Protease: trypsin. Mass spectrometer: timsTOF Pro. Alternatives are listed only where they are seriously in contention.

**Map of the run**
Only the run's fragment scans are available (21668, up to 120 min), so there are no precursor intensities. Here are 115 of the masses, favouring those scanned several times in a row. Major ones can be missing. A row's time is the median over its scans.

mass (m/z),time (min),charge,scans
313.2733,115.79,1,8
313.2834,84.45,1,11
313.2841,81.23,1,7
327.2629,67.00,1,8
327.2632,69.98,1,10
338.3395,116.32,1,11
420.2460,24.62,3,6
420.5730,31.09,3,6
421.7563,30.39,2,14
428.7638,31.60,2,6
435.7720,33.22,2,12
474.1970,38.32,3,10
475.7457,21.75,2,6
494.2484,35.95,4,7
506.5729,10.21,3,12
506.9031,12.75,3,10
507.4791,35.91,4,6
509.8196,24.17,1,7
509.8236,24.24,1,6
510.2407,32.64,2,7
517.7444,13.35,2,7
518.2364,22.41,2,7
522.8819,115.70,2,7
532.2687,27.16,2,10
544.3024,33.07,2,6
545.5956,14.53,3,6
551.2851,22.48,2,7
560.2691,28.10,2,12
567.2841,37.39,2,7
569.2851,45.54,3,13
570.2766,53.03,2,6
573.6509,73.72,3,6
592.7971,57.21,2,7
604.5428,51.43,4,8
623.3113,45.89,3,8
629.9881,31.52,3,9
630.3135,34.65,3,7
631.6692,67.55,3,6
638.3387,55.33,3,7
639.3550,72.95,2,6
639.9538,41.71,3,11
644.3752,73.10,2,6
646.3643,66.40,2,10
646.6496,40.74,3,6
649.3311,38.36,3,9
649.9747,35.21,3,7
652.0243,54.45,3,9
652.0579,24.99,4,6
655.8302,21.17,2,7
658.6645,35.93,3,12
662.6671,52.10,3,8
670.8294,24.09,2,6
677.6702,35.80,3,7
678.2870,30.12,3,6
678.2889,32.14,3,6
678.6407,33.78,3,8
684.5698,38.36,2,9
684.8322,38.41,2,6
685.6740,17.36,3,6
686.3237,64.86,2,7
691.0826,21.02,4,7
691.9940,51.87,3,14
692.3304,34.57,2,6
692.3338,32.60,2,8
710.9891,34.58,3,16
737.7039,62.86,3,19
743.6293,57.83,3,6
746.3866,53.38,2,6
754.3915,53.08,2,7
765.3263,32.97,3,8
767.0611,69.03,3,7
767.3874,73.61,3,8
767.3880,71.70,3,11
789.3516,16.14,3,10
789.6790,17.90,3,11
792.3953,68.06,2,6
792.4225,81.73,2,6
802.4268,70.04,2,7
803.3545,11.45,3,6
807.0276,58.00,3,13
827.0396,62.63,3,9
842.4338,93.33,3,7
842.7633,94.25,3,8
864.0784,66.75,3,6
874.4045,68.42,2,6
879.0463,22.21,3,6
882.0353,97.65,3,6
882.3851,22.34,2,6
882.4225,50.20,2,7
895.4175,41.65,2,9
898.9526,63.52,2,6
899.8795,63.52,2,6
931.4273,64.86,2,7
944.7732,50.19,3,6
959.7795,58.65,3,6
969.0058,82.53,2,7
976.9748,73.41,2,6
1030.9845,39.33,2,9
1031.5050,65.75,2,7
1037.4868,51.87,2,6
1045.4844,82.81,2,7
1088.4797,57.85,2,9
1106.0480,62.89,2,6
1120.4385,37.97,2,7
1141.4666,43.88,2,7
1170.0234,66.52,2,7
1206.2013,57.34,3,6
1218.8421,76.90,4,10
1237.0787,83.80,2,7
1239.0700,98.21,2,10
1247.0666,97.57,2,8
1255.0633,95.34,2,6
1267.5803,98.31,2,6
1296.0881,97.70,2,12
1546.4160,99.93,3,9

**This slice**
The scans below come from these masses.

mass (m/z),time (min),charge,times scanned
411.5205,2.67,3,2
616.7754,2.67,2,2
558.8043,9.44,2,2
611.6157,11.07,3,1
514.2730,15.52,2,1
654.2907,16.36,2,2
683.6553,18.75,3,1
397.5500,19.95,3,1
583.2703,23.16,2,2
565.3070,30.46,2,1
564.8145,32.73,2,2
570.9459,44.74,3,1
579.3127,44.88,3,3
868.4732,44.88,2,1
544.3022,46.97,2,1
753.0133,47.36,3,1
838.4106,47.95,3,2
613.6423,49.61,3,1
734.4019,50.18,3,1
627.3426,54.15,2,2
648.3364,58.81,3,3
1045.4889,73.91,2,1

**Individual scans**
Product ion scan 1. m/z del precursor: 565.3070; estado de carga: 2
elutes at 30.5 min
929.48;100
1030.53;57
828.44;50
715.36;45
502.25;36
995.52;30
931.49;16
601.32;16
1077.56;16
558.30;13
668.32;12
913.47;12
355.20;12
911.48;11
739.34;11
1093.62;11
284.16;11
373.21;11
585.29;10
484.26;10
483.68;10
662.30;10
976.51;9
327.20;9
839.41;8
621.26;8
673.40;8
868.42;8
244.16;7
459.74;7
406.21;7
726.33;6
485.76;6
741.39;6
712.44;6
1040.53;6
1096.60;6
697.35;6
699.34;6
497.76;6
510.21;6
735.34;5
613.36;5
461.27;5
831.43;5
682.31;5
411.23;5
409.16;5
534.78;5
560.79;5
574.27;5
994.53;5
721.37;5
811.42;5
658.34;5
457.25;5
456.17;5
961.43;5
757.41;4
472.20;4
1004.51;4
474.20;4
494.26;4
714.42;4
Assignments:
- 244.16: y2
- 284.16: b3-H2O
- 327.20: int LNV
- 355.20: y3-H2O
- 373.21: y3
- 406.21: y7-NH3(2+)
- 502.25: y4
- 601.32: y5
- 697.35: y6-H2O
- 715.36: y6
- 757.41: b7
- 811.42: y7-NH3
- 828.44: y7
- 868.42: b8-H2O
- 911.48: y8-H2O
- 929.48: y8
- 1030.53: y9
Peptide: VTTLNVEEPK (very high, 99%)

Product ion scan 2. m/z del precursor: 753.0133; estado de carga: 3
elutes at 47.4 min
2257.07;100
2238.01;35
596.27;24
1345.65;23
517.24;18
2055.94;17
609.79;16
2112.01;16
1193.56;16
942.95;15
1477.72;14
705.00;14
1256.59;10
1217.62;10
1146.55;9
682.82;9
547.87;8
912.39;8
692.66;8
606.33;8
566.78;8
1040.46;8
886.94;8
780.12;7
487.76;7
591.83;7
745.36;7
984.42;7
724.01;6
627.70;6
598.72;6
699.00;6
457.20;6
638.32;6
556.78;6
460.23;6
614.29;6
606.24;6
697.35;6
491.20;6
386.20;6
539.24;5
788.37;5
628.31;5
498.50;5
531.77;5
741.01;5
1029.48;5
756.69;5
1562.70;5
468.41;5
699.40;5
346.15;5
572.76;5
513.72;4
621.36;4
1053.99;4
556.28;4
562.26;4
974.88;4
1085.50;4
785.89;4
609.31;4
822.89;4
Assignments:
- 517.24: b13(2+)
- 539.24: y5
- 596.27: y6
- 609.31: b15(2+)
- 705.00: y24(3+)
- 724.01: y25(3+)
- 822.89: b20-NH3(2+)
- 912.39: y9
- 942.95: y20(2+)
- 1040.46: y11
- 1085.50: y25(2+)
- 1146.55: b14
- 1217.62: b15
- 1256.59: b16-H2O
- 1345.65: b17
- 1562.70: b19
- 2055.94: y23
Peptide: SGGGGGGGFGRVSLAGAC(cam)GVGGYGSR (high, 90%)

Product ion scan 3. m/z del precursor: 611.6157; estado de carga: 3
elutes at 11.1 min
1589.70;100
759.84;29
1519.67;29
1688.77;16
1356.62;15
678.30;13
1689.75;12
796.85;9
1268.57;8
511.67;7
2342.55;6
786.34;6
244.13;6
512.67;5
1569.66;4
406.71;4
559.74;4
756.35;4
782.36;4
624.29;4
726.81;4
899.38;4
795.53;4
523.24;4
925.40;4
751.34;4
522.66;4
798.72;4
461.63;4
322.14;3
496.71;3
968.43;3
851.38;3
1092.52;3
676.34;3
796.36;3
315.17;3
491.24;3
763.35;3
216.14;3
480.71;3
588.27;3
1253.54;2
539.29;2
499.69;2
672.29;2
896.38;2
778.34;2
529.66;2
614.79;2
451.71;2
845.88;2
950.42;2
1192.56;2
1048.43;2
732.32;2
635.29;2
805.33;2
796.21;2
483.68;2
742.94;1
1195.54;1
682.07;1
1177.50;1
Assignments:
- 244.13: b2
- 322.14: int AYS
- 523.24: y5
- 624.29: y6
- 678.30: y14(2+)
- 759.84: y15(2+)
- 782.36: y8
- 786.34: b16(2+)
- 950.42: y10-H2O
- 1268.57: y13
- 1589.70: y16
- 1688.77: y17
Peptide: (cam)-SVAYSGSRADSATSSSSR (moderate, 80%)

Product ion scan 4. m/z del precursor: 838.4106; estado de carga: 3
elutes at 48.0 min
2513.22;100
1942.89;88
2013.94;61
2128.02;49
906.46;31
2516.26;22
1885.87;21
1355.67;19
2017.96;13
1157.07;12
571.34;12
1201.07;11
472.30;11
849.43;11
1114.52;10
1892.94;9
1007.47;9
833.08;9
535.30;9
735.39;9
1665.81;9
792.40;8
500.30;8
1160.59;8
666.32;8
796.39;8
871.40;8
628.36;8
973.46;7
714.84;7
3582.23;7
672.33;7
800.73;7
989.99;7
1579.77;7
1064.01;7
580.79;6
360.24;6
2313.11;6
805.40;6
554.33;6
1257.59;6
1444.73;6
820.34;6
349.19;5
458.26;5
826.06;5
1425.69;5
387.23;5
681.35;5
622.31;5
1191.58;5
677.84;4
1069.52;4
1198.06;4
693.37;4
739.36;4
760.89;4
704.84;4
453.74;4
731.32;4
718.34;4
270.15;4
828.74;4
Assignments:
- 270.15: b3-H2O
- 387.23: b4
- 453.74: y10(2+)
- 500.30: b5
- 571.34: b6
- 622.31: y6
- 628.36: b7
- 672.33: b14(2+)
- 677.84: y14(2+)
- 704.84: y15-NH3(2+)
- 735.39: y7
- 849.43: y9
- 871.40: y17(2+)
- 906.46: y10
- 989.99: b21(2+)
- 1007.47: y21(2+)
- 1064.01: y22(2+)
- 1069.52: y11
- 1157.07: y24(2+)
- 1191.58: y25-H2O(2+)
- 1257.59: y13
- 1425.69: y15
- 1444.73: b15
- 1885.87: y19
- 1942.89: y20
- 2013.94: y21
- 2313.11: y24
- 2513.22: p
Peptide: ISSVLAGGSC(cam)RAPSTYGGGLSVSSSR (very high, 99%)

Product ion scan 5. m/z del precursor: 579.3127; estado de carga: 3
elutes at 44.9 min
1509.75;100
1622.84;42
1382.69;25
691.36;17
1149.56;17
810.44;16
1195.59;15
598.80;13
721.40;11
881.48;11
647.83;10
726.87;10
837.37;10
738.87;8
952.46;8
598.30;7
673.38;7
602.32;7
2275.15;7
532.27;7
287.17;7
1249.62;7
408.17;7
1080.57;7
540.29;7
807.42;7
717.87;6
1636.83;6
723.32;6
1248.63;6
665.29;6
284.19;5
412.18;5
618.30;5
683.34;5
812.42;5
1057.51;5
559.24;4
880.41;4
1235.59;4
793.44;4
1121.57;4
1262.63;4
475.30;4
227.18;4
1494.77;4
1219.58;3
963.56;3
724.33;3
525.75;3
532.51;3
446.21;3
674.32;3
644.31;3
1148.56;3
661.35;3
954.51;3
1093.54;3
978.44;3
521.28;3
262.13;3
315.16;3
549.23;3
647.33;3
Assignments:
- 227.18: b2
- 262.13: y2
- 284.19: b3
- 315.16: int GASV
- 532.27: b11(2+)
- 598.30: y11(2+)
- 647.83: y12(2+)
- 673.38: y6
- 691.36: y13(2+)
- 717.87: y14-H2O(2+)
- 726.87: y14(2+)
- 810.44: y7
- 881.48: y8
- 1080.57: y10
- 1195.59: y11
- 1262.63: b13
- 1509.75: y15
- 1622.84: y16
Peptide: ILGASVDQAAHAQLVDK (very high, 99%)

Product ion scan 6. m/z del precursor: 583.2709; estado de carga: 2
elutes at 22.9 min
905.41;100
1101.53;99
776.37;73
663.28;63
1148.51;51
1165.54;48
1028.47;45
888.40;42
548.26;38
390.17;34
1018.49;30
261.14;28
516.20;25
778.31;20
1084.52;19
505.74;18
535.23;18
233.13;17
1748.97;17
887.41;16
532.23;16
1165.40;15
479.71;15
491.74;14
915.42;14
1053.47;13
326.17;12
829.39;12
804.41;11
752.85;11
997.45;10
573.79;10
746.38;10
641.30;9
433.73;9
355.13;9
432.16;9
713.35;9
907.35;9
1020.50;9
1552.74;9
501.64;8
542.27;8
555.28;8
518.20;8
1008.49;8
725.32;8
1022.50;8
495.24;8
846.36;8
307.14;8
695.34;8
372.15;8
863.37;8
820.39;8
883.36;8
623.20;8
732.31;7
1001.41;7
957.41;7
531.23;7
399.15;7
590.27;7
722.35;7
Assignments:
- 233.13: a2
- 326.17: b3-CH4SO
- 372.15: b3-H2O
- 390.17: b3
- 531.23: y5-NH3
- 548.26: y5
- 663.28: y6
- 776.37: y7
- 887.41: y8-H2O
- 888.40: y8-NH3
- 905.41: b8
- 1001.41: b9-H2O
- 1018.49: y9
- 1165.54: p
Peptide: M(ox)LELDGTENK (moderate, 65%) or M(ox)IELDGTENK (very low, 30%)
I/L variants: identical fragment masses.

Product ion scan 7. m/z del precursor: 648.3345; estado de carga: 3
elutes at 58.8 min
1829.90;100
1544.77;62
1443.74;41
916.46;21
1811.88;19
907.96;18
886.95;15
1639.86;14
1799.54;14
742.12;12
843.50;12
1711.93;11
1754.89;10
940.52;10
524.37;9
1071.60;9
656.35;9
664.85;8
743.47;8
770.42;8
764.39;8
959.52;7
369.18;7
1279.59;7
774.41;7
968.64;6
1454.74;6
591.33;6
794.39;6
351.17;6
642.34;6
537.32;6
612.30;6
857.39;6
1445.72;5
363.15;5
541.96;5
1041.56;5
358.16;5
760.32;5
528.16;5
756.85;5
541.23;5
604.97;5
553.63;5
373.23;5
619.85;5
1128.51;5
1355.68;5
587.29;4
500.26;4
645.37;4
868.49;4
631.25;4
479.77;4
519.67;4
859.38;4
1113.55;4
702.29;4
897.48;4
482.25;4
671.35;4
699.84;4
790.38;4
Assignments:
- 479.77: y9(2+)
- 482.25: b5-H2O
- 500.26: b5
- 591.33: y11-H2O(2+)
- 642.34: p-H2O(3+)
- 645.37: y6
- 656.35: y12-NH3(2+)
- 664.85: y12(2+)
- 764.39: y14-NH3(2+)
- 843.50: y8
- 886.95: y16(2+)
- 940.52: y9-H2O
- 1071.60: y10
- 1443.74: y13
- 1454.74: b13
- 1544.77: y14
- 1639.86: y15-H2O
- 1754.89: y16-H2O
- 1811.88: y17-H2O
- 1829.90: y17
Peptide: IGDLTDEQLDVVRGEVGK (very high, 99%)

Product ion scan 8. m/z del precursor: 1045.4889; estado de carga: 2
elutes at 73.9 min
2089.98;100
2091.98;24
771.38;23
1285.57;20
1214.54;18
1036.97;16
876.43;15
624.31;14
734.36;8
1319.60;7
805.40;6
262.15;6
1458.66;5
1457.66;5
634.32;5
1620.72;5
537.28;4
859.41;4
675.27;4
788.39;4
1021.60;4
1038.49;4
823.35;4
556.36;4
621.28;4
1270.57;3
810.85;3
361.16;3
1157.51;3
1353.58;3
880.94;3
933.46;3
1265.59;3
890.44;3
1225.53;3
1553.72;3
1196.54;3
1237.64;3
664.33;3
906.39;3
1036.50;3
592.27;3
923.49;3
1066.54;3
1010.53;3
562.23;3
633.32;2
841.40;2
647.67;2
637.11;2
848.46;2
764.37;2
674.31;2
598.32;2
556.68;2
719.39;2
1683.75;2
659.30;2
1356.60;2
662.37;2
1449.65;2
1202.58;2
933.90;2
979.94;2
Assignments:
- 262.15: y2
- 537.28: y4
- 624.31: y5
- 633.32: b5
- 734.36: b6
- 771.38: y6
- 805.40: b7
- 810.85: y15(2+)
- 859.41: b8-NH3
- 876.43: b8
- 933.46: b9
- 979.94: y18-H2O(2+)
- 1036.50: p-H2O(2+)
- 1036.97: p-NH3(2+)
- 1157.51: y10
- 1196.54: y11-H2O
- 1214.54: y11
- 1285.57: y12
- 1319.60: b13
- 1356.60: y13
- 1449.65: b14-NH3
- 1457.66: y14
- 1458.66: y14 iso1
- 1553.72: b15
- 1620.72: y15
- 2089.98: p
Peptide: ILENYTAAGGDDVFSQFSR (very high, 99%)

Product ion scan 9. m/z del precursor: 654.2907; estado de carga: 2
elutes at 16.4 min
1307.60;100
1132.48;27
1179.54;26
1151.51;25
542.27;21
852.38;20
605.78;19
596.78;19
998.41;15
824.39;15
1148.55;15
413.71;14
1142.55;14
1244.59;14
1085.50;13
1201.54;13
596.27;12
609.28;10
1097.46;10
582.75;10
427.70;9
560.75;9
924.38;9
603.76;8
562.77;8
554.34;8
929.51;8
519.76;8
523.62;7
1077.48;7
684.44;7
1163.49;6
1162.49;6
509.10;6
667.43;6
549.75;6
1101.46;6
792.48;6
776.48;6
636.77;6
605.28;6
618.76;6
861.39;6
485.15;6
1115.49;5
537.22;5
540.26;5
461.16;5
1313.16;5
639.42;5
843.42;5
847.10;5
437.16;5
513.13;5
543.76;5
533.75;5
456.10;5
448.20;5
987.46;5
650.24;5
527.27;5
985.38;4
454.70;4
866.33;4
Assignments: no ion series assigned
Peptide: no confident match

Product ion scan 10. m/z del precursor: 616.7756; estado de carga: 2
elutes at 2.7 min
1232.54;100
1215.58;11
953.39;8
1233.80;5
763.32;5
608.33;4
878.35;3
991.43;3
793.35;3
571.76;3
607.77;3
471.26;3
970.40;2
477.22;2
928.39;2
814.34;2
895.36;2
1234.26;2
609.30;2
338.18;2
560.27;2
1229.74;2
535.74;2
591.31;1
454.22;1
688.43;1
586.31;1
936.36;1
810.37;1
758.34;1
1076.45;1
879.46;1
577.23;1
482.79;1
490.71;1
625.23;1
Assignments:
- 338.18: y2
- 591.31: y4-NH3
- 607.77: p-H2O(2+)
- 608.33: y4
- 625.23: b5
- 793.35: y6-NH3
- 810.37: y6
- 878.35: b7-NH3
- 895.36: b7
- 953.39: y7-NH3
- 970.40: y7
- 1232.54: p
Peptide: YVC(cam)SDNRYR (very high, 98%)

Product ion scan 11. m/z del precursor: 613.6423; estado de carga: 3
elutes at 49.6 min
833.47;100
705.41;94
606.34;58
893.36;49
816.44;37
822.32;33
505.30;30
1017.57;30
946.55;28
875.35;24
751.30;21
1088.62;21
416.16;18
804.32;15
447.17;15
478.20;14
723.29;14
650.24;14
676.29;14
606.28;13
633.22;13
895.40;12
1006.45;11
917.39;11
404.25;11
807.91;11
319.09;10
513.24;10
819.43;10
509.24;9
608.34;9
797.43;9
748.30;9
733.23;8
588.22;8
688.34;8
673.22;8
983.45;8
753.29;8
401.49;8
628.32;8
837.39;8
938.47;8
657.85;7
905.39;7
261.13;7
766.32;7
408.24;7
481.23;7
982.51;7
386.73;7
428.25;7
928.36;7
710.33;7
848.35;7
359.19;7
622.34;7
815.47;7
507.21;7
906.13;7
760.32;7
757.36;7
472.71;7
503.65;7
Assignments:
- 359.19: int VTTG
- 404.25: y4
- 408.24: y8-H2O(2+)
- 505.30: y5
- 588.22: b6
- 606.34: y6
- 705.41: y7
- 723.29: a7
- 751.30: b7
- 804.32: b8-H2O
- 815.47: y8-H2O
- 816.44: y8-NH3
- 822.32: b8
- 833.47: y8
- 875.35: b9-H2O
- 893.36: b9
- 946.55: y9
- 1006.45: b10
- 1088.62: y11
Peptide: TADQDGYAAIQVTTGTVK (very high, 99%)

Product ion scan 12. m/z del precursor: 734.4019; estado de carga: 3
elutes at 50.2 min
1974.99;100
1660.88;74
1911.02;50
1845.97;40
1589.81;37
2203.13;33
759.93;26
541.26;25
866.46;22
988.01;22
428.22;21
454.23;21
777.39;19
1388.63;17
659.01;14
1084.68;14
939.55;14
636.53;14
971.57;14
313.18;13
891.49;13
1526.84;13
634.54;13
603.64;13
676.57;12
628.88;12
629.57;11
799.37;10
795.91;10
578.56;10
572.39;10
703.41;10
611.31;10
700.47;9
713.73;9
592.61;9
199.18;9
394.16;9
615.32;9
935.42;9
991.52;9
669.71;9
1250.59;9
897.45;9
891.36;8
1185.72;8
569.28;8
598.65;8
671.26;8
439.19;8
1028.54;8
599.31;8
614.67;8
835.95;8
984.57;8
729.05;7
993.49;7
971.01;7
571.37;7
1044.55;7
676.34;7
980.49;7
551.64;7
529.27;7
Assignments:
- 199.18: a2
- 571.37: y5
- 628.88: y12(2+)
- 866.46: y17(2+)
- 971.57: y9
- 988.01: y19(2+)
- 1044.55: y20(2+)
- 1084.68: y10
- 1185.72: y11
- 1660.88: y16
- 1845.97: y18
- 1974.99: y19
Peptide: LLENAAADM(ox)ATISGQKPLITK (very high, 99%)

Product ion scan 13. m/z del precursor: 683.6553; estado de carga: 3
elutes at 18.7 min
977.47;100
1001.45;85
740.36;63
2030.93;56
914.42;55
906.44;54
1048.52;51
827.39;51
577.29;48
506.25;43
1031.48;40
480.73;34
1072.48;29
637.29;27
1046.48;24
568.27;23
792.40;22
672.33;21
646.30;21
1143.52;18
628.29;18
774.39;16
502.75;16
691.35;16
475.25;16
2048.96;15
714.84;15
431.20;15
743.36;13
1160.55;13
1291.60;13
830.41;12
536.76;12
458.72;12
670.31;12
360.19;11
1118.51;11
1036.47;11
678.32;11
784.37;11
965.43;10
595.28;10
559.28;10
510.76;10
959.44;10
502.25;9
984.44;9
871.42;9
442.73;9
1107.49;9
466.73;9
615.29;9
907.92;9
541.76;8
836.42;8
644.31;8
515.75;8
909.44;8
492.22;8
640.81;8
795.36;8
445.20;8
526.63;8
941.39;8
Assignments:
- 480.73: b9-NH3(2+)
- 492.22: y10-H2O(2+)
- 506.25: y5
- 515.75: b10-H2O(2+)
- 559.28: y6-H2O
- 568.27: b11(2+)
- 577.29: y6
- 646.30: b13-H2O(2+)
- 691.35: b6
- 740.36: y7
- 774.39: b7-H2O
- 792.40: b7
- 827.39: y8
- 906.44: b8
- 907.92: y18(2+)
- 914.42: y9
- 977.47: b9
- 1001.45: y10
- 1031.48: b10-NH3
- 1048.52: b10
- 1072.48: y11
- 1118.51: b11-NH3
- 1143.52: y12
- 1291.60: b13-H2O
- 2048.96: p
Peptide: SFVRSNTNAASSSYAASNSK (very high, 99%)

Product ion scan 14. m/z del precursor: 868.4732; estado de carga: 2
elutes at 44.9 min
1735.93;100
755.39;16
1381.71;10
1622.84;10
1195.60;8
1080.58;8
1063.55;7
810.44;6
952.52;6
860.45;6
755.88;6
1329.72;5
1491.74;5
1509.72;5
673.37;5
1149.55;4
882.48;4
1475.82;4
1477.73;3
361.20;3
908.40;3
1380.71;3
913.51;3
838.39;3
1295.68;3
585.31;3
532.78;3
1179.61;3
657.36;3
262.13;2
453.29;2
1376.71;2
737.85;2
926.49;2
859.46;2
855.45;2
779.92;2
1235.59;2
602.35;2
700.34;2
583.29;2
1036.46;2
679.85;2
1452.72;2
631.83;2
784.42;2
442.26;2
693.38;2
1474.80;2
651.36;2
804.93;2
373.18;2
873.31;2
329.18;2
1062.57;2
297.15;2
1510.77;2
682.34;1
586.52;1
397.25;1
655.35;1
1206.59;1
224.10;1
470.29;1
The same neutral mass as scan 5, in a different charge state and at about the same time. The peaks in common include that scan's y7, y10, y11 and y16.
Assignments:
- 329.18: int LGAS
- 361.20: y3
- 602.35: y5
- 631.83: b13(2+)
- 679.85: b14-NH3(2+)
- 755.39: y15(2+)
- 784.42: b8
- 810.44: y7
- 855.45: b9
- 859.46: p-H2O(2+)
- 926.49: b10
- 952.52: y9
- 1062.57: y10-H2O
- 1063.55: b11
- 1080.58: y10
- 1195.60: y11
- 1381.71: y13
- 1452.72: y14
- 1474.80: b15
- 1491.74: y15-H2O
- 1622.84: y16
- 1735.93: p
Peptide: ILGASVDQAAHAQLVDK (very high, 99%)

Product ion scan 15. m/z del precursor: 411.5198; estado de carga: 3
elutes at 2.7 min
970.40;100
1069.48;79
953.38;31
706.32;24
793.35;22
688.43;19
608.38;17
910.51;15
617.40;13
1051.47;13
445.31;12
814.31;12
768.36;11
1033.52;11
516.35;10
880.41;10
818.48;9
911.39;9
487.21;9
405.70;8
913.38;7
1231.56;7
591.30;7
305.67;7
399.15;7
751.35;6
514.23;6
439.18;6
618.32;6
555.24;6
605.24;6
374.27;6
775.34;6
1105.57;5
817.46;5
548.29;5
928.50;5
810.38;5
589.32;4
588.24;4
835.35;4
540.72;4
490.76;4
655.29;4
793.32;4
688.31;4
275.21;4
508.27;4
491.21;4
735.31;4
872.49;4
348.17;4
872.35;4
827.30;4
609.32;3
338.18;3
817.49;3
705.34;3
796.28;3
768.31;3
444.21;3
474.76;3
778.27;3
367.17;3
The same neutral mass as scan 10, at another charge and at about the same time. The peaks in common include scan 10's y2, y6 and y7.
Assignments:
- 338.18: y2
- 405.70: y6(2+)
- 439.18: b7-H2O(2+)
- 591.30: y4-NH3
- 705.34: y5-H2O
- 706.32: y5-NH3
- 793.35: y6-NH3
- 810.38: y6
- 953.38: y7-NH3
- 970.40: y7
- 1051.47: y8-H2O
- 1069.48: y8
Peptide: YVC(cam)SDNRYR (high, 95%)

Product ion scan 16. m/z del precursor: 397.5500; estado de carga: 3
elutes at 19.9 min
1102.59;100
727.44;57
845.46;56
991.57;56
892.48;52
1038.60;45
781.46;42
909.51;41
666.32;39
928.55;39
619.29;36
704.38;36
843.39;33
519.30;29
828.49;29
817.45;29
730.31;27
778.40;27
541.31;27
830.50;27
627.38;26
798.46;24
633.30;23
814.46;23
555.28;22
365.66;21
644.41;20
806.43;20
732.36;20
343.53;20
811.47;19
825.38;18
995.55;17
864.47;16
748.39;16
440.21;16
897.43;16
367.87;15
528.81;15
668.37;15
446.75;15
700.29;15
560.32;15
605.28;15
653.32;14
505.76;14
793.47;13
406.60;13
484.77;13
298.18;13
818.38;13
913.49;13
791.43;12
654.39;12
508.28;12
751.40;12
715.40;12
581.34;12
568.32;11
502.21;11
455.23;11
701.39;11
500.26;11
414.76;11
Assignments:
- 446.75: y7(2+)
- 560.32: y9(2+)
- 627.38: y5-NH3
- 644.41: y5
- 727.44: y6-CH4SO
- 791.43: y6
- 818.38: b7
- 828.49: y7-CH4SO
- 892.48: y7
- 991.57: y8
- 1102.59: y9-NH3
Peptide: AQVTM(ox)RDLLK (high, 90%)

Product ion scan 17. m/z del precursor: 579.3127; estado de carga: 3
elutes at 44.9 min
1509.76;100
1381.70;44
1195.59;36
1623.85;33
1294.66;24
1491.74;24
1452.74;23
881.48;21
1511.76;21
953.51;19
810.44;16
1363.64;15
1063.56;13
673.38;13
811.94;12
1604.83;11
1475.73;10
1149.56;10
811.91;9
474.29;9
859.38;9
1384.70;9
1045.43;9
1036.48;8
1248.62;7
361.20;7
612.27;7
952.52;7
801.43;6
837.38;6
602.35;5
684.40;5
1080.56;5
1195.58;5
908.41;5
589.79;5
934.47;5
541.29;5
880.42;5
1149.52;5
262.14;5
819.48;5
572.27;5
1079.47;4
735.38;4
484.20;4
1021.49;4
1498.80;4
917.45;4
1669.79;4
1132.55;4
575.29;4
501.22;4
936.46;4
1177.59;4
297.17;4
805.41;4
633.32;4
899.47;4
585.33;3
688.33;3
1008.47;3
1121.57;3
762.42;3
Same precursor as scan 5 and at about the same time. Recurring here: scan 5's y2, y6, y7, y8, y10, y11 and y15.
Assignments:
- 262.14: y2
- 361.20: y3
- 474.29: y4
- 585.33: y5-NH3
- 589.79: y11-NH3(2+)
- 602.35: y5
- 673.38: y6
- 810.44: y7
- 811.94: y16(2+)
- 881.48: y8
- 952.52: y9
- 1063.56: b11
- 1080.56: y10
- 1177.59: y11-H2O
- 1195.59: y11
- 1294.66: y12
- 1381.70: y13
- 1452.74: y14
- 1491.74: y15-H2O
- 1509.76: y15
- 1604.83: y16-H2O
Peptide: ILGASVDQAAHAQLVDK (very high, 99%)

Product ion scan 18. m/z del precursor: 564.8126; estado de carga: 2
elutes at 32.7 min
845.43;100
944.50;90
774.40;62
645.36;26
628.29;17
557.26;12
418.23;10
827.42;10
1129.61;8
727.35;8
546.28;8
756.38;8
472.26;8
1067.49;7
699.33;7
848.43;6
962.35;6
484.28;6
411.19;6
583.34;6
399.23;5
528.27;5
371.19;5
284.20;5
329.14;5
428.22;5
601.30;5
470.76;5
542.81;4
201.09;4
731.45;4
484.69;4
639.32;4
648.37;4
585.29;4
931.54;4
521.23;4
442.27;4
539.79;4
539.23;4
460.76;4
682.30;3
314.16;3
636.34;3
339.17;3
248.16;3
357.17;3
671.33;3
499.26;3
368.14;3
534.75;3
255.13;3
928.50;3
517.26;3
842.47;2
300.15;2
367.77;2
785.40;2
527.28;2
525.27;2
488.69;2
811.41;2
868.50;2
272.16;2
Assignments:
- 201.09: int AE
- 272.16: y3-NH3
- 284.20: b3
- 300.15: int VAE
- 329.14: int QEA
- 418.23: y4
- 484.28: b5
- 546.28: y5
- 583.34: b6
- 645.36: y6
- 756.38: y7-H2O
- 774.40: y7
- 827.42: y8-H2O
- 845.43: y8
- 944.50: y9
Peptide: AIVAEVQEAAK (very high, 99%)

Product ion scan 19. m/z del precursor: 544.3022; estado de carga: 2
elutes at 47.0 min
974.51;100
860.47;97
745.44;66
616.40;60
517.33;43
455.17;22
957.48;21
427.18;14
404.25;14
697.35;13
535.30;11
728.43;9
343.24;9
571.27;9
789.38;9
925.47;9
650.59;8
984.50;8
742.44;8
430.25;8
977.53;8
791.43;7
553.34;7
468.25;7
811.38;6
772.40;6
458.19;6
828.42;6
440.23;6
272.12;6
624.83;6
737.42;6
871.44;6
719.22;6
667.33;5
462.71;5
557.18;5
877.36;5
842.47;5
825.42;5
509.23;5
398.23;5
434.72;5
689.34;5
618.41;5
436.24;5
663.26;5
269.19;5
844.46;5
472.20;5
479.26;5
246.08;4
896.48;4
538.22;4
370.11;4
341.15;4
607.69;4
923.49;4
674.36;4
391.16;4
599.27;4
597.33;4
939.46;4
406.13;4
Assignments:
- 404.25: y4
- 455.17: b4-NH3
- 458.19: int NDEV
- 472.20: b4
- 517.33: y5
- 535.30: p-H2O(2+)
- 571.27: b5
- 616.40: y6
- 667.33: b6-NH3
- 745.44: y7
- 811.38: b8-NH3
- 842.47: y8-H2O
- 860.47: y8
- 923.49: b9-H2O
- 957.48: y9-NH3
- 974.51: y9
Peptide: LNDEVLSGLK (very high, 99%)

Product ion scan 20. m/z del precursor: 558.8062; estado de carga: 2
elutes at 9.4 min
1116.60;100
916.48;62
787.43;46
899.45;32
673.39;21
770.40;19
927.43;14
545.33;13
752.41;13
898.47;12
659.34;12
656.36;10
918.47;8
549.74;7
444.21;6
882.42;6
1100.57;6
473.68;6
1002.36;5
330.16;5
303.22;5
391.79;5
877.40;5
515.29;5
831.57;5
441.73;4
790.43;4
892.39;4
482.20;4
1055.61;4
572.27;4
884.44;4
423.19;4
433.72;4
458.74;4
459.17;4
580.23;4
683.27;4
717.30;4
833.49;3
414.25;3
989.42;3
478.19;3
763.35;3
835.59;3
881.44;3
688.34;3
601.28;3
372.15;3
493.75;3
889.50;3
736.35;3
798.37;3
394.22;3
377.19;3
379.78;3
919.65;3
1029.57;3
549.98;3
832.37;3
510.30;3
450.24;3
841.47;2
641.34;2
Assignments:
- 303.22: y2
- 330.16: b3
- 372.15: int ENQ
- 394.22: y6(2+)
- 444.21: b4
- 450.24: y7-NH3(2+)
- 458.74: y7(2+)
- 515.29: y8(2+)
- 545.33: y4
- 572.27: b5
- 656.36: y5-NH3
- 673.39: y5
- 770.40: y6-NH3
- 787.43: y6
- 898.47: y7-H2O
- 899.45: y7-NH3
- 916.48: y7
- 1029.57: y8
- 1116.60: p
Peptide: SLENQELRK (very high, 99%)

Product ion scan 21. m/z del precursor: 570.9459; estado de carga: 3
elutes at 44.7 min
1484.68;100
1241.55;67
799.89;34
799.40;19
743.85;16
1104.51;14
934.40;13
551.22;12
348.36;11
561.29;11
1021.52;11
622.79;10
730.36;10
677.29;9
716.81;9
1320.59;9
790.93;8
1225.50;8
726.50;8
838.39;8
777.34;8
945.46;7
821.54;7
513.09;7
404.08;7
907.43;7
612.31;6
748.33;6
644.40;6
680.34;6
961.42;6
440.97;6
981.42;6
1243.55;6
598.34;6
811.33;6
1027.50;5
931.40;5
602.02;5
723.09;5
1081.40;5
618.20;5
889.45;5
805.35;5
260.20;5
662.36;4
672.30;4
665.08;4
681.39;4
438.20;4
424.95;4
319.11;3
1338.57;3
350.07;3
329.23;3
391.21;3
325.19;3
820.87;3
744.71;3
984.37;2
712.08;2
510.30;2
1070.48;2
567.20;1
Assignments:
- 260.20: y2
- 561.29: y5
- 799.40: y15(2+)
- 805.35: y7
- 934.40: y8
- 1021.52: b10
- 1104.51: y10
- 1241.55: y11
- 1484.68: y14
Peptide: LISGVHGLEDEGEDIK (high, 90%)

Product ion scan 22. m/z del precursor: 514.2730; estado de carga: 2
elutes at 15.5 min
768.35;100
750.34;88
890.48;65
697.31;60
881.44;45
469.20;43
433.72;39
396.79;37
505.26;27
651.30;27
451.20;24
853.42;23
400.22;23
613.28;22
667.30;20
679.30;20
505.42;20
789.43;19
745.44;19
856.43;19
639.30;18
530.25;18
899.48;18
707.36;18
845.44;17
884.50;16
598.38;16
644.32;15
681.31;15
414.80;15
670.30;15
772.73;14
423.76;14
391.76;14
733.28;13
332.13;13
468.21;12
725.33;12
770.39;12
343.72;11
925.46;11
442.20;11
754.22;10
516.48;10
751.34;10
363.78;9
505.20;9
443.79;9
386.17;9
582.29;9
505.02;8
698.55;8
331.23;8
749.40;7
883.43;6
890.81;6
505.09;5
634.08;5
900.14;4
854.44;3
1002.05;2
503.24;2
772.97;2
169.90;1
Assignments:
- 331.23: y3
- 451.20: b4-H2O
- 469.20: b4
- 505.26: p-H2O(2+)
- 582.29: b5
- 679.30: b6-H2O
- 697.31: b6
- 750.34: b7-H2O
- 768.35: b7
- 789.43: y7
- 881.44: b8
- 890.48: y8
Peptide: HTETLDAIK (very high, 99%)

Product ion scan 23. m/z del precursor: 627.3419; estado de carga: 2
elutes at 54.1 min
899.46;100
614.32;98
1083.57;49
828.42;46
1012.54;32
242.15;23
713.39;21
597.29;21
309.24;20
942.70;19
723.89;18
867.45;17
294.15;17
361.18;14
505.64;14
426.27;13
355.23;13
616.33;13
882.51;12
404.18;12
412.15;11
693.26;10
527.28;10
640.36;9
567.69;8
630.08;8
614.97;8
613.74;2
Assignments:
- 242.15: b2
- 355.23: b3
- 597.29: y5-NH3
- 614.32: y5
- 640.36: b6
- 713.39: y6
- 899.46: y8
- 1012.54: y9
Peptide: QIIEGVGLD(cam)PR (very low, 35%)

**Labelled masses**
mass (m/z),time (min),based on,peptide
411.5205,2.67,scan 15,YVC(cam)SDNRYR
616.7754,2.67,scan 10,YVC(cam)SDNRYR
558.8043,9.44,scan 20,SLENQELRK
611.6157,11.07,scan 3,(cam)-SVAYSGSRADSATSSSSR (uncertain)
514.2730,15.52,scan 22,HTETLDAIK
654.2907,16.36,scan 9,unlabelled
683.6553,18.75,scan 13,SFVRSNTNAASSSYAASNSK
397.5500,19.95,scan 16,AQVTM(ox)RDLLK
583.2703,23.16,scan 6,M(ox)LELDGTENK (I or L uncertain)
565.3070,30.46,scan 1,VTTLNVEEPK
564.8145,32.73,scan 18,AIVAEVQEAAK
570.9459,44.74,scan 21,LISGVHGLEDEGEDIK
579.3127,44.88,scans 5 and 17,ILGASVDQAAHAQLVDK
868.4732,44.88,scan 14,ILGASVDQAAHAQLVDK
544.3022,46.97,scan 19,LNDEVLSGLK
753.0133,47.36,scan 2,SGGGGGGGFGRVSLAGAC(cam)GVGGYGSR
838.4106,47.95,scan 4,ISSVLAGGSC(cam)RAPSTYGGGLSVSSSR
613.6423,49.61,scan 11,TADQDGYAAIQVTTGTVK
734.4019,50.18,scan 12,LLENAAADM(ox)ATISGQKPLITK
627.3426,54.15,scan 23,QIIEGVGLD(cam)PR (only a guess)
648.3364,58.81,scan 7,IGDLTDEQLDVVRGEVGK
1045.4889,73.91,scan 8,ILENYTAAGGDDVFSQFSR